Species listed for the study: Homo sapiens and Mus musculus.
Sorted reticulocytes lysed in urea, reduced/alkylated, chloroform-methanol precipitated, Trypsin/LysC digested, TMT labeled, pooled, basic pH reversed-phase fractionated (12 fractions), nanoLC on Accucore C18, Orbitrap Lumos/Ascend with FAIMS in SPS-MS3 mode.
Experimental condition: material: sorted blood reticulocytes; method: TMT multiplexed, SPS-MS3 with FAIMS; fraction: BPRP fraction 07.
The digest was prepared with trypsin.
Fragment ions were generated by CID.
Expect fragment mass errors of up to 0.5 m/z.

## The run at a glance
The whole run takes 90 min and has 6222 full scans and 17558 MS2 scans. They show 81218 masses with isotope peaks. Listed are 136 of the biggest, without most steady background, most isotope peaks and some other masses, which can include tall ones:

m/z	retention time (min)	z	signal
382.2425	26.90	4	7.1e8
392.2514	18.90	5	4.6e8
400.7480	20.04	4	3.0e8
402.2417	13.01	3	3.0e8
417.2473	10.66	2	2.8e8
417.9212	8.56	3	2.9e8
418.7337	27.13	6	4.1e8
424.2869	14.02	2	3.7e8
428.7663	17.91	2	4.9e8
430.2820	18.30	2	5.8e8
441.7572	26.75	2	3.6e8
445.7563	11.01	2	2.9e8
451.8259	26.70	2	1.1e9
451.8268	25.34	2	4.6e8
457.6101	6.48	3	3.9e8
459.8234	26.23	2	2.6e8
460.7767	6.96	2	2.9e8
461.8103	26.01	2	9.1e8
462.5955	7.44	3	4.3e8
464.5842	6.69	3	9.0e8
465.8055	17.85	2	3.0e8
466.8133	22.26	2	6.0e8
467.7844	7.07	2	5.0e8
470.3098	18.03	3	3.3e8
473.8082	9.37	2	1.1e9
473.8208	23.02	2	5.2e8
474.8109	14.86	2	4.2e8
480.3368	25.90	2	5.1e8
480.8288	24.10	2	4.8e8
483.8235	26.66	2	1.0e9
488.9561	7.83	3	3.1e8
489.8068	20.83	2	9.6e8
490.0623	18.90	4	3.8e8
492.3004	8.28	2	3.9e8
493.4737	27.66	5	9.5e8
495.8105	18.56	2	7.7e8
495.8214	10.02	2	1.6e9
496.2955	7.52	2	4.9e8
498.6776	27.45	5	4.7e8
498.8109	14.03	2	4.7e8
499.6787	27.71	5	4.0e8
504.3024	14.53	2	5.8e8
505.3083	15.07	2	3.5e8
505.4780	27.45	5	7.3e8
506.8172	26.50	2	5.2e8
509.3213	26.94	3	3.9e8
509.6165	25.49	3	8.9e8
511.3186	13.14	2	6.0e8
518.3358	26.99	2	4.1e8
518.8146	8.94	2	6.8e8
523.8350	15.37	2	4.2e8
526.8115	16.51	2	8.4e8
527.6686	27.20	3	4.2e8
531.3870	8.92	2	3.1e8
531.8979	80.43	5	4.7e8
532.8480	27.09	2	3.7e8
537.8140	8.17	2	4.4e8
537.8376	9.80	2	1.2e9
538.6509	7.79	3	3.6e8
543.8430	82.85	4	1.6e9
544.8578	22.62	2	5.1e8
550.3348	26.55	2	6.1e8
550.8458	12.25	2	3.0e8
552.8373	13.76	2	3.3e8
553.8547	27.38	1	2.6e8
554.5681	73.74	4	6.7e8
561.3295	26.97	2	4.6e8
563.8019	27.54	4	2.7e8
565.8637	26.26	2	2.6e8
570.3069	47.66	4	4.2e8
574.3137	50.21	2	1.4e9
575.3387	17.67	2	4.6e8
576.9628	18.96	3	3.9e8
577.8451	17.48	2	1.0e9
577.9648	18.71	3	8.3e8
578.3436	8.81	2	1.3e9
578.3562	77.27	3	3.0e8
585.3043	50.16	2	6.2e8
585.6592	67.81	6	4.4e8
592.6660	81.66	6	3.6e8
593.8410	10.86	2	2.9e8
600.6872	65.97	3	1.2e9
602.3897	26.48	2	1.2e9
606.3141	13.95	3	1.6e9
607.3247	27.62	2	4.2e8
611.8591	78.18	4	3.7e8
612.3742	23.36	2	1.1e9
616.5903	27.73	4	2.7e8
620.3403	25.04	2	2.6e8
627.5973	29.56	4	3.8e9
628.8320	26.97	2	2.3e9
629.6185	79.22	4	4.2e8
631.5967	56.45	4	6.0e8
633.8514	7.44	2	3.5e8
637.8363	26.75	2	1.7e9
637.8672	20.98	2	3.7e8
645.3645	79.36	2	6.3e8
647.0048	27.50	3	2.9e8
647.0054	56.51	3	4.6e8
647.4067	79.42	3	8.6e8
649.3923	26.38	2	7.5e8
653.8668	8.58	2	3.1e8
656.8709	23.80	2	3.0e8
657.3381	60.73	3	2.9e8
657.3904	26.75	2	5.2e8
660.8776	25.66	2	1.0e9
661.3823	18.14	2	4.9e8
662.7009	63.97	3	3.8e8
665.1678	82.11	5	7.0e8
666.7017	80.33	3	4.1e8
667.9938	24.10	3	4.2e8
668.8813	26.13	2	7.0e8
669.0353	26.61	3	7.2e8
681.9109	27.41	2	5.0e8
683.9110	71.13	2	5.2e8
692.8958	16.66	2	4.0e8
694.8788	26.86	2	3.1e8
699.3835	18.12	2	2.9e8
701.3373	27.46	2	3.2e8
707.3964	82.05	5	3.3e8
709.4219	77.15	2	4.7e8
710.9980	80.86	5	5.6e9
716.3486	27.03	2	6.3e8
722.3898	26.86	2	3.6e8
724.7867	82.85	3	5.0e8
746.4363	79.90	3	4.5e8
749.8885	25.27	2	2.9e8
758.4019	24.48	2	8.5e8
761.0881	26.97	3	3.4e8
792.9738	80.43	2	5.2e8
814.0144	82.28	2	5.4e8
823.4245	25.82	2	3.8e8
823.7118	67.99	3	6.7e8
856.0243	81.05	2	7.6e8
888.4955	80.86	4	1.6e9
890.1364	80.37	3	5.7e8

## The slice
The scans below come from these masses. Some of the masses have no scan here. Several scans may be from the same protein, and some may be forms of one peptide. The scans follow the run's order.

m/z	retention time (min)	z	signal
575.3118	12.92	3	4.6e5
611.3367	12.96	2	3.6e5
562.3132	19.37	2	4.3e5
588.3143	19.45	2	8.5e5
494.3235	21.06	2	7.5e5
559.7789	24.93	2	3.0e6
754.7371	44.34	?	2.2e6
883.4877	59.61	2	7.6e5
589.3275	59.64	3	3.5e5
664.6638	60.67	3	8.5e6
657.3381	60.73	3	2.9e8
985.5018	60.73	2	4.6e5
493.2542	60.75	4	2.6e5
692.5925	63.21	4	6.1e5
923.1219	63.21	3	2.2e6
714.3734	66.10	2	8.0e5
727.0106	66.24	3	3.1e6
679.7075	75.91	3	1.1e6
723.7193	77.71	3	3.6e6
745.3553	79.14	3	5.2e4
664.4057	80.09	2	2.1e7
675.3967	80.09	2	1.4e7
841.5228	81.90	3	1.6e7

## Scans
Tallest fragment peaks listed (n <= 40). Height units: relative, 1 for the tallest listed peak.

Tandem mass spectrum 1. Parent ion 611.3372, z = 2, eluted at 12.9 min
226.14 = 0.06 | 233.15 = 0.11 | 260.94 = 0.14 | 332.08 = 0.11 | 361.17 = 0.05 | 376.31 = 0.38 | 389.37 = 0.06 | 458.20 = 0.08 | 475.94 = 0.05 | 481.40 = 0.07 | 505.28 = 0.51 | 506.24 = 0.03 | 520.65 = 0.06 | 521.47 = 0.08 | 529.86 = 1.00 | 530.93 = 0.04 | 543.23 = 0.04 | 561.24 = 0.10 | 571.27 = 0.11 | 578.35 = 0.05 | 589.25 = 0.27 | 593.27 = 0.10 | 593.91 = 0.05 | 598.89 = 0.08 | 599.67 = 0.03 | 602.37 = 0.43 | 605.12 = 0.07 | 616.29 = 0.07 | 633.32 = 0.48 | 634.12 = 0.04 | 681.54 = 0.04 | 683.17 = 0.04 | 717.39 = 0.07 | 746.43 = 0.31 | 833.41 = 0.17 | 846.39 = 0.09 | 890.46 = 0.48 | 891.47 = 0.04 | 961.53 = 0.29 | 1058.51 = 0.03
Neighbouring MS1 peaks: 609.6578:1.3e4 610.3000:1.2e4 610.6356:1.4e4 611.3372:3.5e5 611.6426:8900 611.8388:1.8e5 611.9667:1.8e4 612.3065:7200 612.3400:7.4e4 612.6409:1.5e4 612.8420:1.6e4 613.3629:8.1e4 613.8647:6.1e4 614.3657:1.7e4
Hits:
  YPAGSLQEK(tmt) - 99%
From: Protein 4.2 (Epb42, P49222)
Peak assignments: a2 233.15, b2 260.94, b3 332.08, a4 361.17, y1 376.31, b5-H2O 458.20, y7^2 481.40, y2 505.28, y2 13C 506.24, y8^2 529.86, a6 561.24, b6-H2O 571.27, b6 589.25, precursor-H2O^2 602.37, y3-NH3 616.29, y3 633.32, y3 13C 634.12, b7 717.39, y4 746.43, y5 833.41, b8 846.39, y6 890.46, y6 13C 891.47, y7 961.53, y8 1058.51

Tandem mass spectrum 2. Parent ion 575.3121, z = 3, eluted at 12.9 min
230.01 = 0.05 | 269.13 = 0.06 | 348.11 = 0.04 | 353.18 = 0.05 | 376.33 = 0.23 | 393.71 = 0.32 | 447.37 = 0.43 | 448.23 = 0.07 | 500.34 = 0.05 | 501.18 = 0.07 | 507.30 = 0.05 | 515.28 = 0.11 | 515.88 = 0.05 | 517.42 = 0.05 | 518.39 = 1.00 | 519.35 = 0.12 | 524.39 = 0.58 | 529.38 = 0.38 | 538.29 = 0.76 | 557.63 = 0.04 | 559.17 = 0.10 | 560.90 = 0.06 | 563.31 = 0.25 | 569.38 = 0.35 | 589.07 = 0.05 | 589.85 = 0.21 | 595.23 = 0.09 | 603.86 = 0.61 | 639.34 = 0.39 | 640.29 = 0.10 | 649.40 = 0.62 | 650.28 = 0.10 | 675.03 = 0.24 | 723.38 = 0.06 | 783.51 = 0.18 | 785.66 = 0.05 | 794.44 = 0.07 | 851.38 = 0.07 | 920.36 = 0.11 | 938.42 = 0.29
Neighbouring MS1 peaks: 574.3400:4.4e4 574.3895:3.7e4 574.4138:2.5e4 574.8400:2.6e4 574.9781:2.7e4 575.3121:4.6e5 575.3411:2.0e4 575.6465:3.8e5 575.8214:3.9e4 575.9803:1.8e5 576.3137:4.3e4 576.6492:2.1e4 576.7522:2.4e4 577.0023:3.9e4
Hits:
  (tmt)-TYTQAGSHMAAK(tmt) - 99%
From: Catalase (Cat, P24270)
Peak assignments: y1 376.33, y5^2 393.71, y2 447.37, y2 13C 448.23, y3-H2O 500.34, y3 518.39, y3 13C 519.35, b8-H2O^2 529.38, b8^2 538.29, precursor-H2O^3 569.38, b9^2 603.86, b10^2 639.34, y4 649.40, y4 13C 650.28, b11^2 675.03, b4 723.38, b5 794.44, b6 851.38, b7 938.42

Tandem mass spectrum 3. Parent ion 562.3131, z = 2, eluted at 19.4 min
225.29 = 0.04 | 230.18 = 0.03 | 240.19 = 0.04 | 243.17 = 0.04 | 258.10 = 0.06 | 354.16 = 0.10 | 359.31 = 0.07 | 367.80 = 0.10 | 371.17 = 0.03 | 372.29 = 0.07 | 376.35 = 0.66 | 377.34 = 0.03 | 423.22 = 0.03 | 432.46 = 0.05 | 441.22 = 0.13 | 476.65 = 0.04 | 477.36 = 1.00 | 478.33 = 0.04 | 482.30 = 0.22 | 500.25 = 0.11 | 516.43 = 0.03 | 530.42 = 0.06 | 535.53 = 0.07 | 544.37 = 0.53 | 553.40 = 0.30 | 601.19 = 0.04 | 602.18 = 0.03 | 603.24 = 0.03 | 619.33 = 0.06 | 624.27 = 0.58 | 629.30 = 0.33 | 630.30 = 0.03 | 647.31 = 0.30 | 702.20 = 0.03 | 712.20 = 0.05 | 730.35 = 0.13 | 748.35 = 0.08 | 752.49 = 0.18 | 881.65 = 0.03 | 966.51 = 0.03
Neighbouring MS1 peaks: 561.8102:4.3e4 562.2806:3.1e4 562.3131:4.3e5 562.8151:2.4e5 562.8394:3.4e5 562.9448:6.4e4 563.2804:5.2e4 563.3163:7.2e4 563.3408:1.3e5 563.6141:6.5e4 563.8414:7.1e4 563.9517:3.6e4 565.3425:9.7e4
Hits:
  ELEQFTK(tmt) - 99%
From: NADH dehydrogenase [ubiquinone] 1 beta subcomplex subunit 10 (Ndufb10, Q9DCS9)
Peak assignments: b2-H2O 225.29, b2 243.17, b3-H2O 354.16, y1-NH3 359.31, y4-H2O^2 367.80, b3 372.29, y1 376.35, y1 13C 377.34, y5^2 441.22, y2 477.36, y2 13C 478.33, b4-H2O 482.30, b4 500.25, precursor-H2O^2 553.40, a5 619.33, y3 624.27, b5-H2O 629.30, b5 647.31, b6-H2O 730.35, b6 748.35, y4 752.49, y5 881.65

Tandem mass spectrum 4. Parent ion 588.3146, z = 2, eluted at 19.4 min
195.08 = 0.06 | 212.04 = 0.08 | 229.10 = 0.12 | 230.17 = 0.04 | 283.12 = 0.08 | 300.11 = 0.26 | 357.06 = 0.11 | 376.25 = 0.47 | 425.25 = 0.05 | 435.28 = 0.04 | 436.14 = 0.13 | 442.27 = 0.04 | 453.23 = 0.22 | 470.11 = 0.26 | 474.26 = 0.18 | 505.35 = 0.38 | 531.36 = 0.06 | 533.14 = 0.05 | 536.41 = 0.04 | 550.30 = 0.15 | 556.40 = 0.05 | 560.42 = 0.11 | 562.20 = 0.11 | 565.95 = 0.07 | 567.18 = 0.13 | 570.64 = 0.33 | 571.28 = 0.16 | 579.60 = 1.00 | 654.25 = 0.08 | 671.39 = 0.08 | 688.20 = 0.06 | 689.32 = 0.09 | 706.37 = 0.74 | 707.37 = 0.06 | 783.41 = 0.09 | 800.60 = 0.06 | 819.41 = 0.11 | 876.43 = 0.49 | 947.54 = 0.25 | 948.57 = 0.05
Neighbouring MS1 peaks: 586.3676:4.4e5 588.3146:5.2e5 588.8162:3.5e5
Hits:
  NNAGLNSEK(tmt) - 99%
From: Bleomycin hydrolase (Blmh, Q8R016)
Peak assignments: b2-NH3 212.04, b2 229.10, b3-NH3 283.12, b3 300.11, b4 357.06, y1 376.25, a5 442.27, b5-NH3 453.23, b5 470.11, y7^2 474.26, y2 505.35, y8^2 531.36, b6-NH3 567.18, precursor-H2O^2 579.60, b7-NH3 654.25, b7 671.39, y4-NH3 689.32, y4 706.37, y4 13C 707.37, y5 819.41, y6 876.43, y7 947.54, y7 13C 948.57

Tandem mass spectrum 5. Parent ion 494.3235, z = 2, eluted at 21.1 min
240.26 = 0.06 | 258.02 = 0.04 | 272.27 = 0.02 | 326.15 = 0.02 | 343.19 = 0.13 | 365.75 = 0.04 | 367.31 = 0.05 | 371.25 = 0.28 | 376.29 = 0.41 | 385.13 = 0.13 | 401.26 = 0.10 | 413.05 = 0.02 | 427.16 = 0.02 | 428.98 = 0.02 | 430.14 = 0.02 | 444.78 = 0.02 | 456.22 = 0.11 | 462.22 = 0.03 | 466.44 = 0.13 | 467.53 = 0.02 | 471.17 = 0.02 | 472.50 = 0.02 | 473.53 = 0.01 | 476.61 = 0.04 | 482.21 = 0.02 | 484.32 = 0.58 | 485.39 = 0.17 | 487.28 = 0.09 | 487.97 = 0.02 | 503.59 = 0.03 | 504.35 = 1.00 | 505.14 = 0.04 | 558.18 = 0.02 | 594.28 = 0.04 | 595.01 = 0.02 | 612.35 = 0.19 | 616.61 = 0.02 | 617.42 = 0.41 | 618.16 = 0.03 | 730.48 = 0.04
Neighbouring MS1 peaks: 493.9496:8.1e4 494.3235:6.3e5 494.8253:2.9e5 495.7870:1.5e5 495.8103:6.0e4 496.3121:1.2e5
Hits:
  VSALIQK(tmt) - 99%
From: Bleomycin hydrolase (Blmh, Q8R016)
Peak assignments: b3-H2O 240.26, b3 258.02, a4 343.19, y4^2 365.75, b4 371.25, y1 376.29, y5^2 401.26, y6^2 444.78, b5-H2O 466.44, b5-H2O 13C 467.53, b5 484.32, y2-NH3 487.28, y2 504.35, b6-H2O 594.28, b6 612.35, y3 617.42, y4 730.48

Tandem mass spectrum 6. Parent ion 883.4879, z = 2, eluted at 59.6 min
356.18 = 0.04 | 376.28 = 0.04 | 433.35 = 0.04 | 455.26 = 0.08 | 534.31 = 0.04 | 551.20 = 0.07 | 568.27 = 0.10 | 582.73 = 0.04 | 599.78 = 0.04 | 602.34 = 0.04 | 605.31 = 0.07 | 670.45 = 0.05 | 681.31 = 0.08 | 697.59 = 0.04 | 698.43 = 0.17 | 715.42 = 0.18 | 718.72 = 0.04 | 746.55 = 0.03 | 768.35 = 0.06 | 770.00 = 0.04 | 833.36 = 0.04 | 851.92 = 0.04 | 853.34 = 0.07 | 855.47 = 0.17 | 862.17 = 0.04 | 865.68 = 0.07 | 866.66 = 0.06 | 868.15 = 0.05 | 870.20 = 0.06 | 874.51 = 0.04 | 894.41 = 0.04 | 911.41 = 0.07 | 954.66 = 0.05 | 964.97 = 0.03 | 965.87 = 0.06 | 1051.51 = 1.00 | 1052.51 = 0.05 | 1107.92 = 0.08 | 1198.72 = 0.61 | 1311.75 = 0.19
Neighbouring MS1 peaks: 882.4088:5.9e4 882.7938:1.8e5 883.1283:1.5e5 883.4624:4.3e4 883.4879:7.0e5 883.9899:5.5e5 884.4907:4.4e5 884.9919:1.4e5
Hits:
  LNQVIFPVSYNDK(tmt) - 99%
From: N-alpha-acetyltransferase 50 (Naa50, Q6PGB6)
Peak assignments: b3 356.18, y1 376.28, b4 455.26, b5-NH3 551.20, b5 568.27, y8^2 599.78, y3 605.31, b6-NH3 698.43, b6 715.42, y4 768.35, y11^2 770.00, y5 855.47, precursor-H2O^2 874.51, b8-NH3 894.41, b8 911.41, y7 1051.51, y7 13C 1052.51, y8 1198.72, y9 1311.75

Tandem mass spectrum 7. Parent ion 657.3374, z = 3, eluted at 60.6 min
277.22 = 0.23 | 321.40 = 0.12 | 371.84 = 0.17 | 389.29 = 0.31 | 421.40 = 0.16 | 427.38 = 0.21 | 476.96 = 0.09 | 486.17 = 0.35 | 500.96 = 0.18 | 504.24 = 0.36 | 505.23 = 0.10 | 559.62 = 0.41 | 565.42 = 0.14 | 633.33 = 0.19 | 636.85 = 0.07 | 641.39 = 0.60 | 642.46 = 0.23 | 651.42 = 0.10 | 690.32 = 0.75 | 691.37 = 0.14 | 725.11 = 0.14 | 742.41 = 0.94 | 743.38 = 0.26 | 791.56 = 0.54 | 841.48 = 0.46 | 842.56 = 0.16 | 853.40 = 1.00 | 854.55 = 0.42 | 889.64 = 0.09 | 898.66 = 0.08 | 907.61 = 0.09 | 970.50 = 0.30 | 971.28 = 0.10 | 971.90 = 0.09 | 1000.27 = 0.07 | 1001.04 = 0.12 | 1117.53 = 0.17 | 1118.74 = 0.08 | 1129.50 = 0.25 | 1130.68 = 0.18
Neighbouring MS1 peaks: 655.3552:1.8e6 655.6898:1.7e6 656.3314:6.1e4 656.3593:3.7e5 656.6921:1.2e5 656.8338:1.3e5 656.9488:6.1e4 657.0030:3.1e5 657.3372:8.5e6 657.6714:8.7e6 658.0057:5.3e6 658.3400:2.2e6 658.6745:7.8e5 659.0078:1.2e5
Hits:
  (tmt)-GAGAFGYFEVTHDITR - 99%
From: Catalase (Cat, P24270)
Peak assignments: y5^2 321.40, y6^2 371.84, y3 389.29, y7^2 421.40, y8-H2O^2 476.96, b4 or y8^2 486.17, b8^2 500.96, y4 504.24, y4 13C 505.23, y9^2 559.62, b9^2 565.42, b5 633.33, y5 641.39, y5 13C 642.46, precursor-H2O^3 651.42, b6 690.32, b6 13C 691.37, b12-H2O^2 725.11, y6 742.41, y6 13C 743.38, b13^2 791.56, y7 841.48, b7 853.40, b7 13C 854.55, b15-H2O^2 889.64, b15^2 898.66, y8 970.50, y9 1117.53, b9 1129.50, b9 13C 1130.68

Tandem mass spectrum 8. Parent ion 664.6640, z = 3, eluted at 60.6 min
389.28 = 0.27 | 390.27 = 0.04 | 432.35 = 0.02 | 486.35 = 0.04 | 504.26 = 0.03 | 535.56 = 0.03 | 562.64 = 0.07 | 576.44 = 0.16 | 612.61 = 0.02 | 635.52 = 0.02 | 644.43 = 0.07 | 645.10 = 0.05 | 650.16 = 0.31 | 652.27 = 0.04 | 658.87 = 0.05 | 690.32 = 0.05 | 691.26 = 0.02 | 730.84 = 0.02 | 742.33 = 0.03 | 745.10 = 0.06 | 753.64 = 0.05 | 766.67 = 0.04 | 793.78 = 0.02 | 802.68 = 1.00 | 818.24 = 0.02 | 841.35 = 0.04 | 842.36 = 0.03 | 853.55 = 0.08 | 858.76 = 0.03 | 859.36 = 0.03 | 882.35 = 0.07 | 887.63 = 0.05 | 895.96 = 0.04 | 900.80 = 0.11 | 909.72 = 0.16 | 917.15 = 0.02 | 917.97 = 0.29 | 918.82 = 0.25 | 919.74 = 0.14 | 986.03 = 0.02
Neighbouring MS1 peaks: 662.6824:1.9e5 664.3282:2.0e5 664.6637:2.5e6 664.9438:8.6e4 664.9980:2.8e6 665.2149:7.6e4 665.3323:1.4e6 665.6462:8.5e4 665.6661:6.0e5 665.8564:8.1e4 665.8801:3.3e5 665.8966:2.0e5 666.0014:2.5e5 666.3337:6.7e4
Relative to scan 7, this peptide measures about 21.98 Da heavier. The peaks in common include that scan's b6, y3, y4, y6 and y7. Moved by the same mass, divided by the ion's charge: scan 7's b9^2 to 576.44, b13^2 to 802.68, b15^2 to 909.72.
Hits:
  (tmt)-GAGAFGYFEVTHDITR plus a sodium ion in place of a proton (+21.982 Da), site not determined - 90%
From: Catalase (Cat, P24270)
Peak assignments: y3 389.28, y3 13C 390.27, y4 504.26, b9^2 576.44, b6 690.32, b6 13C 691.26, y6 742.33, b13^2 802.68, y7 841.35, y7 13C 842.36, b15-H2O^2 900.80, b15^2 909.72

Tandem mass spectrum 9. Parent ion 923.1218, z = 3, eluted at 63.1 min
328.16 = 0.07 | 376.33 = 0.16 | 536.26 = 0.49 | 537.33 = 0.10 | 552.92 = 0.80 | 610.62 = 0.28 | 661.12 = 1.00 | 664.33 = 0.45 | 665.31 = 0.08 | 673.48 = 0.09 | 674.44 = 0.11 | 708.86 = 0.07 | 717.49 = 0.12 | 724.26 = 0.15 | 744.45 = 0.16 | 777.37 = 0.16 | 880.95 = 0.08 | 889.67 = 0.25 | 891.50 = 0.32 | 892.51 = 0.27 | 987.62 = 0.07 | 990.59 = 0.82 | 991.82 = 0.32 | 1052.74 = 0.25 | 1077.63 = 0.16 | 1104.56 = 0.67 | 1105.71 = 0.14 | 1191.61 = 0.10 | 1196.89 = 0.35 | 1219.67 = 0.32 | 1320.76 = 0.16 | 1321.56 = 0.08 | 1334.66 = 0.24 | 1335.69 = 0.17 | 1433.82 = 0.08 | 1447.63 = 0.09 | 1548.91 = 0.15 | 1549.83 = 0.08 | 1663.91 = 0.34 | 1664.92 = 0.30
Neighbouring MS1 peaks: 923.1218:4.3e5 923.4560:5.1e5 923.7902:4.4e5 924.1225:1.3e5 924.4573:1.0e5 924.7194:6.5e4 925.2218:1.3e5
Hits:
  (tmt)-VQTDAFVSNELDDPDDLQC(cam)K(tmt) - 99%
From: Translation initiation factor eIF2B subunit delta (Eif2b4, Q61749)
Peak assignments: y1 376.33, y2 536.26, y2 13C 537.33, y7^2 552.92, y8^2 610.62, b10^2 661.12, y3 664.33, y3 13C 665.31, b4 673.48, b11^2 717.49, y10^2 724.26, b5 744.45, y4 777.37, y13^2 889.67, b6 891.50, y5 892.51, b7 990.59, b17^2 1052.74, b8 1077.63, y7 1104.56, b9 1191.61, b19^2 1196.89, y8 1219.67, b10 1320.76, b10 13C 1321.56, y9 1334.66, y9 13C 1335.69, b11 1433.82, y10 1447.63, b12 1548.91, b12 13C 1549.83, b13 1663.91, b13 13C 1664.92

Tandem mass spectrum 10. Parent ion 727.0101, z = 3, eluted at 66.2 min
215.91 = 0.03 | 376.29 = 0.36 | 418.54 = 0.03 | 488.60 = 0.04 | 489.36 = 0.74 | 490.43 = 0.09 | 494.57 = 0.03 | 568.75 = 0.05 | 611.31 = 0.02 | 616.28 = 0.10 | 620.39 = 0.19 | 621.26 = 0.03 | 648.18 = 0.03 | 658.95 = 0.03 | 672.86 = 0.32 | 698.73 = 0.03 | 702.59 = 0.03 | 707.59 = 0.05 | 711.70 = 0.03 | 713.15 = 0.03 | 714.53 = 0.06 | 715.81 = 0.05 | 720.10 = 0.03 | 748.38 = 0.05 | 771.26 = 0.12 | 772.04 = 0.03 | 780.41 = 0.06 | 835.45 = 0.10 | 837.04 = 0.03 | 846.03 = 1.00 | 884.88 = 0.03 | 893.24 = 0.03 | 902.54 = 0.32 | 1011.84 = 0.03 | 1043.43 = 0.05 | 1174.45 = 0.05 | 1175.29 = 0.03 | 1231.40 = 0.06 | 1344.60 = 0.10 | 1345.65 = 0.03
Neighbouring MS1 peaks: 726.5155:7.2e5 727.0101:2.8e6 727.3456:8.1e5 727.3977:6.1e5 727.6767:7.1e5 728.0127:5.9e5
Hits:
  FGDYQC(cam)NSAMGISQMLK(tmt) - 99%
From: Arginine--tRNA ligase, cytoplasmic (Rars1, Q9D0I9)
Peak assignments: y1 376.29, y2 489.36, y2 13C 490.43, y8^2 568.75, b5 611.31, b11^2 616.28, y3 620.39, y3 13C 621.26, b12^2 672.86, y4 748.38, b6 771.26, b14^2 780.41, y5 835.45, b15-H2O^2 837.04, b15^2 846.03, b16^2 902.54, b9 1043.43, b10 1174.45, b10 13C 1175.29, b11 1231.40, b12 1344.60, b12 13C 1345.65

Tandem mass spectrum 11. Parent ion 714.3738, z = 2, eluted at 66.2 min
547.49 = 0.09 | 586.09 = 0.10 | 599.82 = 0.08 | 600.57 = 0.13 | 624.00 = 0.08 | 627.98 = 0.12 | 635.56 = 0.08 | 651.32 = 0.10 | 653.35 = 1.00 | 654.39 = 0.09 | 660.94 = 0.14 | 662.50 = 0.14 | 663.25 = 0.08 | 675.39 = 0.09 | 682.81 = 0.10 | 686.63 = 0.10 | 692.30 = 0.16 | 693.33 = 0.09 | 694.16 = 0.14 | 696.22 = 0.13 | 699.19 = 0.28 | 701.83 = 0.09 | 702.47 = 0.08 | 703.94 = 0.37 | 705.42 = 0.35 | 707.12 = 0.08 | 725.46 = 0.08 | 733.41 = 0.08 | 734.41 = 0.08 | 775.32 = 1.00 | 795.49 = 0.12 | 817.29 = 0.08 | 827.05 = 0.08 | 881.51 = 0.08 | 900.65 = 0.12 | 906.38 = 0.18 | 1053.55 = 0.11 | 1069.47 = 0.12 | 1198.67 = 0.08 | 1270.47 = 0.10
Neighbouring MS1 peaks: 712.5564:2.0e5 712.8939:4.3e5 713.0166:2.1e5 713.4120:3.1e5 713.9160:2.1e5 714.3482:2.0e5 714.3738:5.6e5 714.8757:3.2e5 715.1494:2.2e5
Hits:
  (tmt)-ESTLDMFLSR - 95%
From: tRNA (32-2'-O)-methyltransferase regulator THADA (Thada, A8C756)
Peak assignments: b3 547.49, y5 653.35, y5 13C 654.39, precursor-H2O^2 705.42, b5 775.32, y7 881.51, b6 906.38, b7 1053.55, y9 1069.47

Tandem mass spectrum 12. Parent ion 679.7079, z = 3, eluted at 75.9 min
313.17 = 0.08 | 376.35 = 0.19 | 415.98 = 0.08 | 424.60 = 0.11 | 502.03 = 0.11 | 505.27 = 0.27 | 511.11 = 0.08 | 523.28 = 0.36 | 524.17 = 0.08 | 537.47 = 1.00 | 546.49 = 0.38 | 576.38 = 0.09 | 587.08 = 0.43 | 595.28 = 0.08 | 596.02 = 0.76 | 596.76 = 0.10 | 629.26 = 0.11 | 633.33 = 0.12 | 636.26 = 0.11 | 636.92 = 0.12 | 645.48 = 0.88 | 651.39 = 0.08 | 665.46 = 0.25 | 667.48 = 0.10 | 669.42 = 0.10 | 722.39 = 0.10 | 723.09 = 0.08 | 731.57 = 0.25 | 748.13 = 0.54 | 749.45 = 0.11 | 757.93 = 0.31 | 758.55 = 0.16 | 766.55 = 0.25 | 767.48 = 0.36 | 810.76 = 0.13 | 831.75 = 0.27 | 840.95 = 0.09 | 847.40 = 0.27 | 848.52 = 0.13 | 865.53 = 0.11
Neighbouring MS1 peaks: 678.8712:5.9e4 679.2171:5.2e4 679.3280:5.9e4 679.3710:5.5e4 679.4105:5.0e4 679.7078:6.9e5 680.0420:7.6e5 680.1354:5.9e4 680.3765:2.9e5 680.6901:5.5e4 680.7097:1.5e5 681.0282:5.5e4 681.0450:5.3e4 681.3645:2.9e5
Hits: no peptide assigned

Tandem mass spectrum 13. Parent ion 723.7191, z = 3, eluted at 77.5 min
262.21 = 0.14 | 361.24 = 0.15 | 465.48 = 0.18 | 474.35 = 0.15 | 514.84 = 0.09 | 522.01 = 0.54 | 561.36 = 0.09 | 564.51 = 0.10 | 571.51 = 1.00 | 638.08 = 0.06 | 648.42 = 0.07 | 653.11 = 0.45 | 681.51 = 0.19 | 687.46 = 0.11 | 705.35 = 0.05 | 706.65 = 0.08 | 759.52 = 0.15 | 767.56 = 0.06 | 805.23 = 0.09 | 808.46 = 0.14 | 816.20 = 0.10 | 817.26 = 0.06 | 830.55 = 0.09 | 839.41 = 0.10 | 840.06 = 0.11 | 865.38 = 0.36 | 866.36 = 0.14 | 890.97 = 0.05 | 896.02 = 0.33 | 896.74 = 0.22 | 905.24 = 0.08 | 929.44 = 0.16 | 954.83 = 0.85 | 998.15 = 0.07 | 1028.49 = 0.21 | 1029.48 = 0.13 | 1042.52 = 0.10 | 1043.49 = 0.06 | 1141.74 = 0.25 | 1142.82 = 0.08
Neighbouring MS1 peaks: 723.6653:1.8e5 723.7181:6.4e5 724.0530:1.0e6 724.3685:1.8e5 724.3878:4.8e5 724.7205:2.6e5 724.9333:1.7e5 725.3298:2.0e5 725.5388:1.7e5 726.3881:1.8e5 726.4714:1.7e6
Hits:
  (tmt)-ISDGDVILVYGC(cam)SSLVSR - 99%
From: Translation initiation factor eIF2B subunit delta (Eif2b4, Q61749)
Peak assignments: y2 262.21, y3 361.24, b7^2 465.48, y4 474.35, y9^2 514.84, b8^2 522.01, y5 561.36, y10^2 564.51, b9^2 571.51, y6 648.42, b10^2 653.11, b11^2 681.51, b13^2 805.23, y7 808.46, b6 816.20, b6 13C 817.26, b14-H2O^2 839.41, y8 865.38, y8 13C 866.36, b15-H2O^2 896.02, b15^2 or y17-H2O^2 905.24, b7 929.44, b16^2 954.83, b17^2 998.15, y9 1028.49, y9 13C 1029.48, b8 1042.52, b8 13C 1043.49, b9 1141.74, b9 13C 1142.82

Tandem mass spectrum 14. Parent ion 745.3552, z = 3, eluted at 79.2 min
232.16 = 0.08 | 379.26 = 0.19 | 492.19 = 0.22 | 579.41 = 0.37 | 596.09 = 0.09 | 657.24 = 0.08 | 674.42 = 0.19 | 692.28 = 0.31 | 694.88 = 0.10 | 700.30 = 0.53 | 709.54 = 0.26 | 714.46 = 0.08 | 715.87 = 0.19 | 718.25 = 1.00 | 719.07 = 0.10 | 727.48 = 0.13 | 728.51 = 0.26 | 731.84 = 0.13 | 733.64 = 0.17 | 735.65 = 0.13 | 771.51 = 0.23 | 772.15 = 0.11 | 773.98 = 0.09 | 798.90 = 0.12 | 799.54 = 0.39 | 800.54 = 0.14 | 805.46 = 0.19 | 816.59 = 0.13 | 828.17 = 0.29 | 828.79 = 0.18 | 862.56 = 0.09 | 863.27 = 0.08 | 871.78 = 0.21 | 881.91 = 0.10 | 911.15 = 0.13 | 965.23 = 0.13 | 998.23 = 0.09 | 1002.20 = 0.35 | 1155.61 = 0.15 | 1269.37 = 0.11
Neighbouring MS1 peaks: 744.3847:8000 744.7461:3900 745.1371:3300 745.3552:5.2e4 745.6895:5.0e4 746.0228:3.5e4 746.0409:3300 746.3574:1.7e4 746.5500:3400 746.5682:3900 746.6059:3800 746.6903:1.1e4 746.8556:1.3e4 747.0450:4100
Hits:
  M(ox)HNSLEAPMQNC(cam)IISIFGR - 98%
From: Protein 4.2 (Epb42, P49222)
Peak assignments: y2 232.16, y3 379.26, y4 492.19, y5 579.41, y6-H2O 674.42, y6 692.28, a6 700.30, y12-H2O^2 709.54, y12^2 718.25, b6 728.51, b13^2 772.15, b7 799.54, b7 13C 800.54, y7 805.46, b14^2 828.79, b15^2 871.78, b17^2 1002.20, b10 1155.61

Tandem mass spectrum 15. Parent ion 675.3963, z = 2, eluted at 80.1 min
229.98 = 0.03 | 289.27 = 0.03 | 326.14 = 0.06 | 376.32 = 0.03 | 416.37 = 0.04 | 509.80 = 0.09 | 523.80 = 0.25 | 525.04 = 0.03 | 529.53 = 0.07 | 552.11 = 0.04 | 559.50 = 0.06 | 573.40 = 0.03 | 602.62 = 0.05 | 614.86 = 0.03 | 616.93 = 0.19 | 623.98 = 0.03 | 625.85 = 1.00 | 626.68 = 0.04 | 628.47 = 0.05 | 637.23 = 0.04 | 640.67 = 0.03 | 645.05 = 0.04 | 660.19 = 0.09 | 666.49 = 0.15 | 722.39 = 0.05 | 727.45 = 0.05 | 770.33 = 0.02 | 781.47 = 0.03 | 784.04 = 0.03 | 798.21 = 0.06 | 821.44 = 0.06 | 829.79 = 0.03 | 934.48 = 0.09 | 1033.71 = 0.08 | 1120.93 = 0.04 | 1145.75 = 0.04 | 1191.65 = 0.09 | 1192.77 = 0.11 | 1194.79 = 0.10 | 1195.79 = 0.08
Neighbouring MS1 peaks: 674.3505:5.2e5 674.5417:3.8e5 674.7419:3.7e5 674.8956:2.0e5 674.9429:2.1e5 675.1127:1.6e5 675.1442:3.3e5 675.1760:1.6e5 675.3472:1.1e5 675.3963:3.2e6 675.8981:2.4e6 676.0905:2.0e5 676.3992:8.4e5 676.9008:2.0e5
Hits:
  (tmt)-SVLVVAPEVSV plus a sodium ion in place of a proton (+21.982 Da), site not determined - 90%
From: Protein 4.2 (Epb42, P49222)
Peak assignments: a1 289.27, b2 416.37, b3 529.53, b4 628.47, precursor-H2O^2 666.49, y7 722.39, b5 727.45, y8 821.44, y9 934.48, y10 1033.71, b9 1145.75

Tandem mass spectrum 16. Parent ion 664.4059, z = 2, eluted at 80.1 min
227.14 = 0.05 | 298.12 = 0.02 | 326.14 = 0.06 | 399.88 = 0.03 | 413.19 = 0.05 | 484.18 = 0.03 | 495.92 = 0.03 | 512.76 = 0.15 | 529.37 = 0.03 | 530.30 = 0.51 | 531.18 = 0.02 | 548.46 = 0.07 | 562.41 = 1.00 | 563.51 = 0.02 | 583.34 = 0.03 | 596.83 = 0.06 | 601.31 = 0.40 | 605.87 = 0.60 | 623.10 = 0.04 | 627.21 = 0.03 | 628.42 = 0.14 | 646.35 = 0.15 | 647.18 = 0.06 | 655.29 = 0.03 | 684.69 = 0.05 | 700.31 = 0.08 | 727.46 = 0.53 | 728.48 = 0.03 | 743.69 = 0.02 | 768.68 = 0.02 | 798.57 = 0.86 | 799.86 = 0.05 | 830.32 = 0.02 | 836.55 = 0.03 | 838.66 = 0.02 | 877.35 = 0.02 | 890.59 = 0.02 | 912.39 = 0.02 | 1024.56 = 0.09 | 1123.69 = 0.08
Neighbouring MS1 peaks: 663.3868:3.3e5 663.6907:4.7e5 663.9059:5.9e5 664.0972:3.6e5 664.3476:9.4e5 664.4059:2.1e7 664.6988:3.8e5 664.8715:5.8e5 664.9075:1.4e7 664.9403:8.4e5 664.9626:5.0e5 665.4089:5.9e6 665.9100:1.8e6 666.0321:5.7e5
Against scan 15, this peptide measures about 21.98 Da lighter. Shared peaks include scan 15's b3, b4 and b5. Moved by the same mass: that scan's b9 to 1123.69, y7 to 700.31, y9 to 912.39.
Hits:
  (tmt)-SVLVVAPEVSV - 99%
From: Protein 4.2 (Epb42, P49222)
Peak assignments: b3 529.37, y5 530.30, y5 13C 531.18, y6-H2O 583.34, y6 601.31, b4 628.42, y7 700.31, b5 727.46, b5 13C 728.48, b6 798.57, y9 912.39, b8 1024.56, b9 1123.69

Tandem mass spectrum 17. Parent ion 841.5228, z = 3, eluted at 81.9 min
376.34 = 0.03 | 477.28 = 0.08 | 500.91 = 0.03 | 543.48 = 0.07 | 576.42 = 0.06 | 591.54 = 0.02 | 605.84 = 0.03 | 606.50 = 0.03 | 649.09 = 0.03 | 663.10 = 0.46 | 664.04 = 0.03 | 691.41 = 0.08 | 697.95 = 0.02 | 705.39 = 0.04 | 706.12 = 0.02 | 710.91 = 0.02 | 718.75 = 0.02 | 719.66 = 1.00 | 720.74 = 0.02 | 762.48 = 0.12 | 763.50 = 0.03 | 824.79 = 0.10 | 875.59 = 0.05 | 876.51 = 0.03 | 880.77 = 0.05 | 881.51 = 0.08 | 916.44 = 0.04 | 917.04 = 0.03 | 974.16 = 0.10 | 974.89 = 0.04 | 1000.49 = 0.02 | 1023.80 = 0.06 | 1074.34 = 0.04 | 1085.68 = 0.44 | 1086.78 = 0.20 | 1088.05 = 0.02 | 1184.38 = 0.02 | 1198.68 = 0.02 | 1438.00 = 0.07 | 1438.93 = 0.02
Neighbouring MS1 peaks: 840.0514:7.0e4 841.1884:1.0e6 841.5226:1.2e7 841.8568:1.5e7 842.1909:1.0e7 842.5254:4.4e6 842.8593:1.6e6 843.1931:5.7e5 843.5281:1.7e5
Hits:
  (tmt)-K(tmt)EGGLGPLNIPLLADVTK(tmt) - 99%
From: Peroxiredoxin-2 (Prdx2, Q61171)
Peak assignments: y1 376.34, y2 477.28, b6^2 500.91, y8^2 543.48, y3 576.42, b8^2 605.84, b9^2 663.10, y4 691.41, b10^2 719.66, y5 762.48, y5 13C 763.50, b12^2 824.79, b13^2 881.51, b15^2 974.16, b16^2 1023.80, b17^2 1074.34, y8 1085.68, y8 13C 1086.78, y9 1198.68, b10 1438.00, b10 13C 1438.93

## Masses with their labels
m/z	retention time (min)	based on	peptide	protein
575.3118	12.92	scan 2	(tmt)-TYTQAGSHMAAK(tmt)	Cat
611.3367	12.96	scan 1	YPAGSLQEK(tmt)	Epb42
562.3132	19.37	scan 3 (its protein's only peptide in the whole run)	ELEQFTK(tmt)	Ndufb10 (rests on one peptide)
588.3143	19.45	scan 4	NNAGLNSEK(tmt)	Blmh
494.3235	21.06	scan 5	VSALIQK(tmt)	Blmh
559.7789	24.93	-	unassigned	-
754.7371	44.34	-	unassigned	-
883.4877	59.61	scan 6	LNQVIFPVSYNDK(tmt)	Naa50
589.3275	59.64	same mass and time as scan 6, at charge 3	LNQVIFPVSYNDK(tmt)	Naa50
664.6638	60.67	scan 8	(tmt)-GAGAFGYFEVTHDITR, carrying a sodium ion in place of a proton (+21.982 Da) at an undetermined site	Cat
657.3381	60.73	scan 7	(tmt)-GAGAFGYFEVTHDITR	Cat
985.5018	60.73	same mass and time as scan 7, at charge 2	(tmt)-GAGAFGYFEVTHDITR	Cat
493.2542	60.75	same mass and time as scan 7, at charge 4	(tmt)-GAGAFGYFEVTHDITR	Cat
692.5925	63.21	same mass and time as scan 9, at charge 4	(tmt)-VQTDAFVSNELDDPDDLQC(cam)K(tmt)	Eif2b4
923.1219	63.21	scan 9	(tmt)-VQTDAFVSNELDDPDDLQC(cam)K(tmt)	Eif2b4
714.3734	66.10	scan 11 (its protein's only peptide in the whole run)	(tmt)-ESTLDMFLSR	Thada (rests on one peptide)
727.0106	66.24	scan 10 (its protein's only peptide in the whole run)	FGDYQC(cam)NSAMGISQMLK(tmt)	Rars1 (rests on one peptide)
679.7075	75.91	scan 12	unassigned	-
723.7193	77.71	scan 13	(tmt)-ISDGDVILVYGC(cam)SSLVSR	Eif2b4
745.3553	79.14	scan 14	M(ox)HNSLEAPMQNC(cam)IISIFGR	Epb42
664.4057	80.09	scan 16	(tmt)-SVLVVAPEVSV	Epb42
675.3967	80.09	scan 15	(tmt)-SVLVVAPEVSV with a sodium ion in place of a proton (+21.982 Da) (unlocalised)	Epb42
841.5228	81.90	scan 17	(tmt)-K(tmt)EGGLGPLNIPLLADVTK(tmt)	Prdx2

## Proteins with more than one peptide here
- Scans 1, 14, 15 and 16: 3 peptides of Protein 4.2 (Epb42, P49222). These scans cover residues 437-445, 610-628 and 681-691 of its 691 residues.
- Scans 2, 7 and 8: 2 peptides of Catalase (Cat, P24270). These scans cover residues 78-93 and 511-522 of its 527 residues.
- Scans 4 and 5: 2 peptides of Bleomycin hydrolase (Blmh, Q8R016). These scans cover residues 2-17 of its 455 residues.
- Scans 9 and 13: 2 peptides of Translation initiation factor eIF2B subunit delta (Eif2b4, Q61749). These scans cover residues 328-345 and 448-467 of its 524 residues.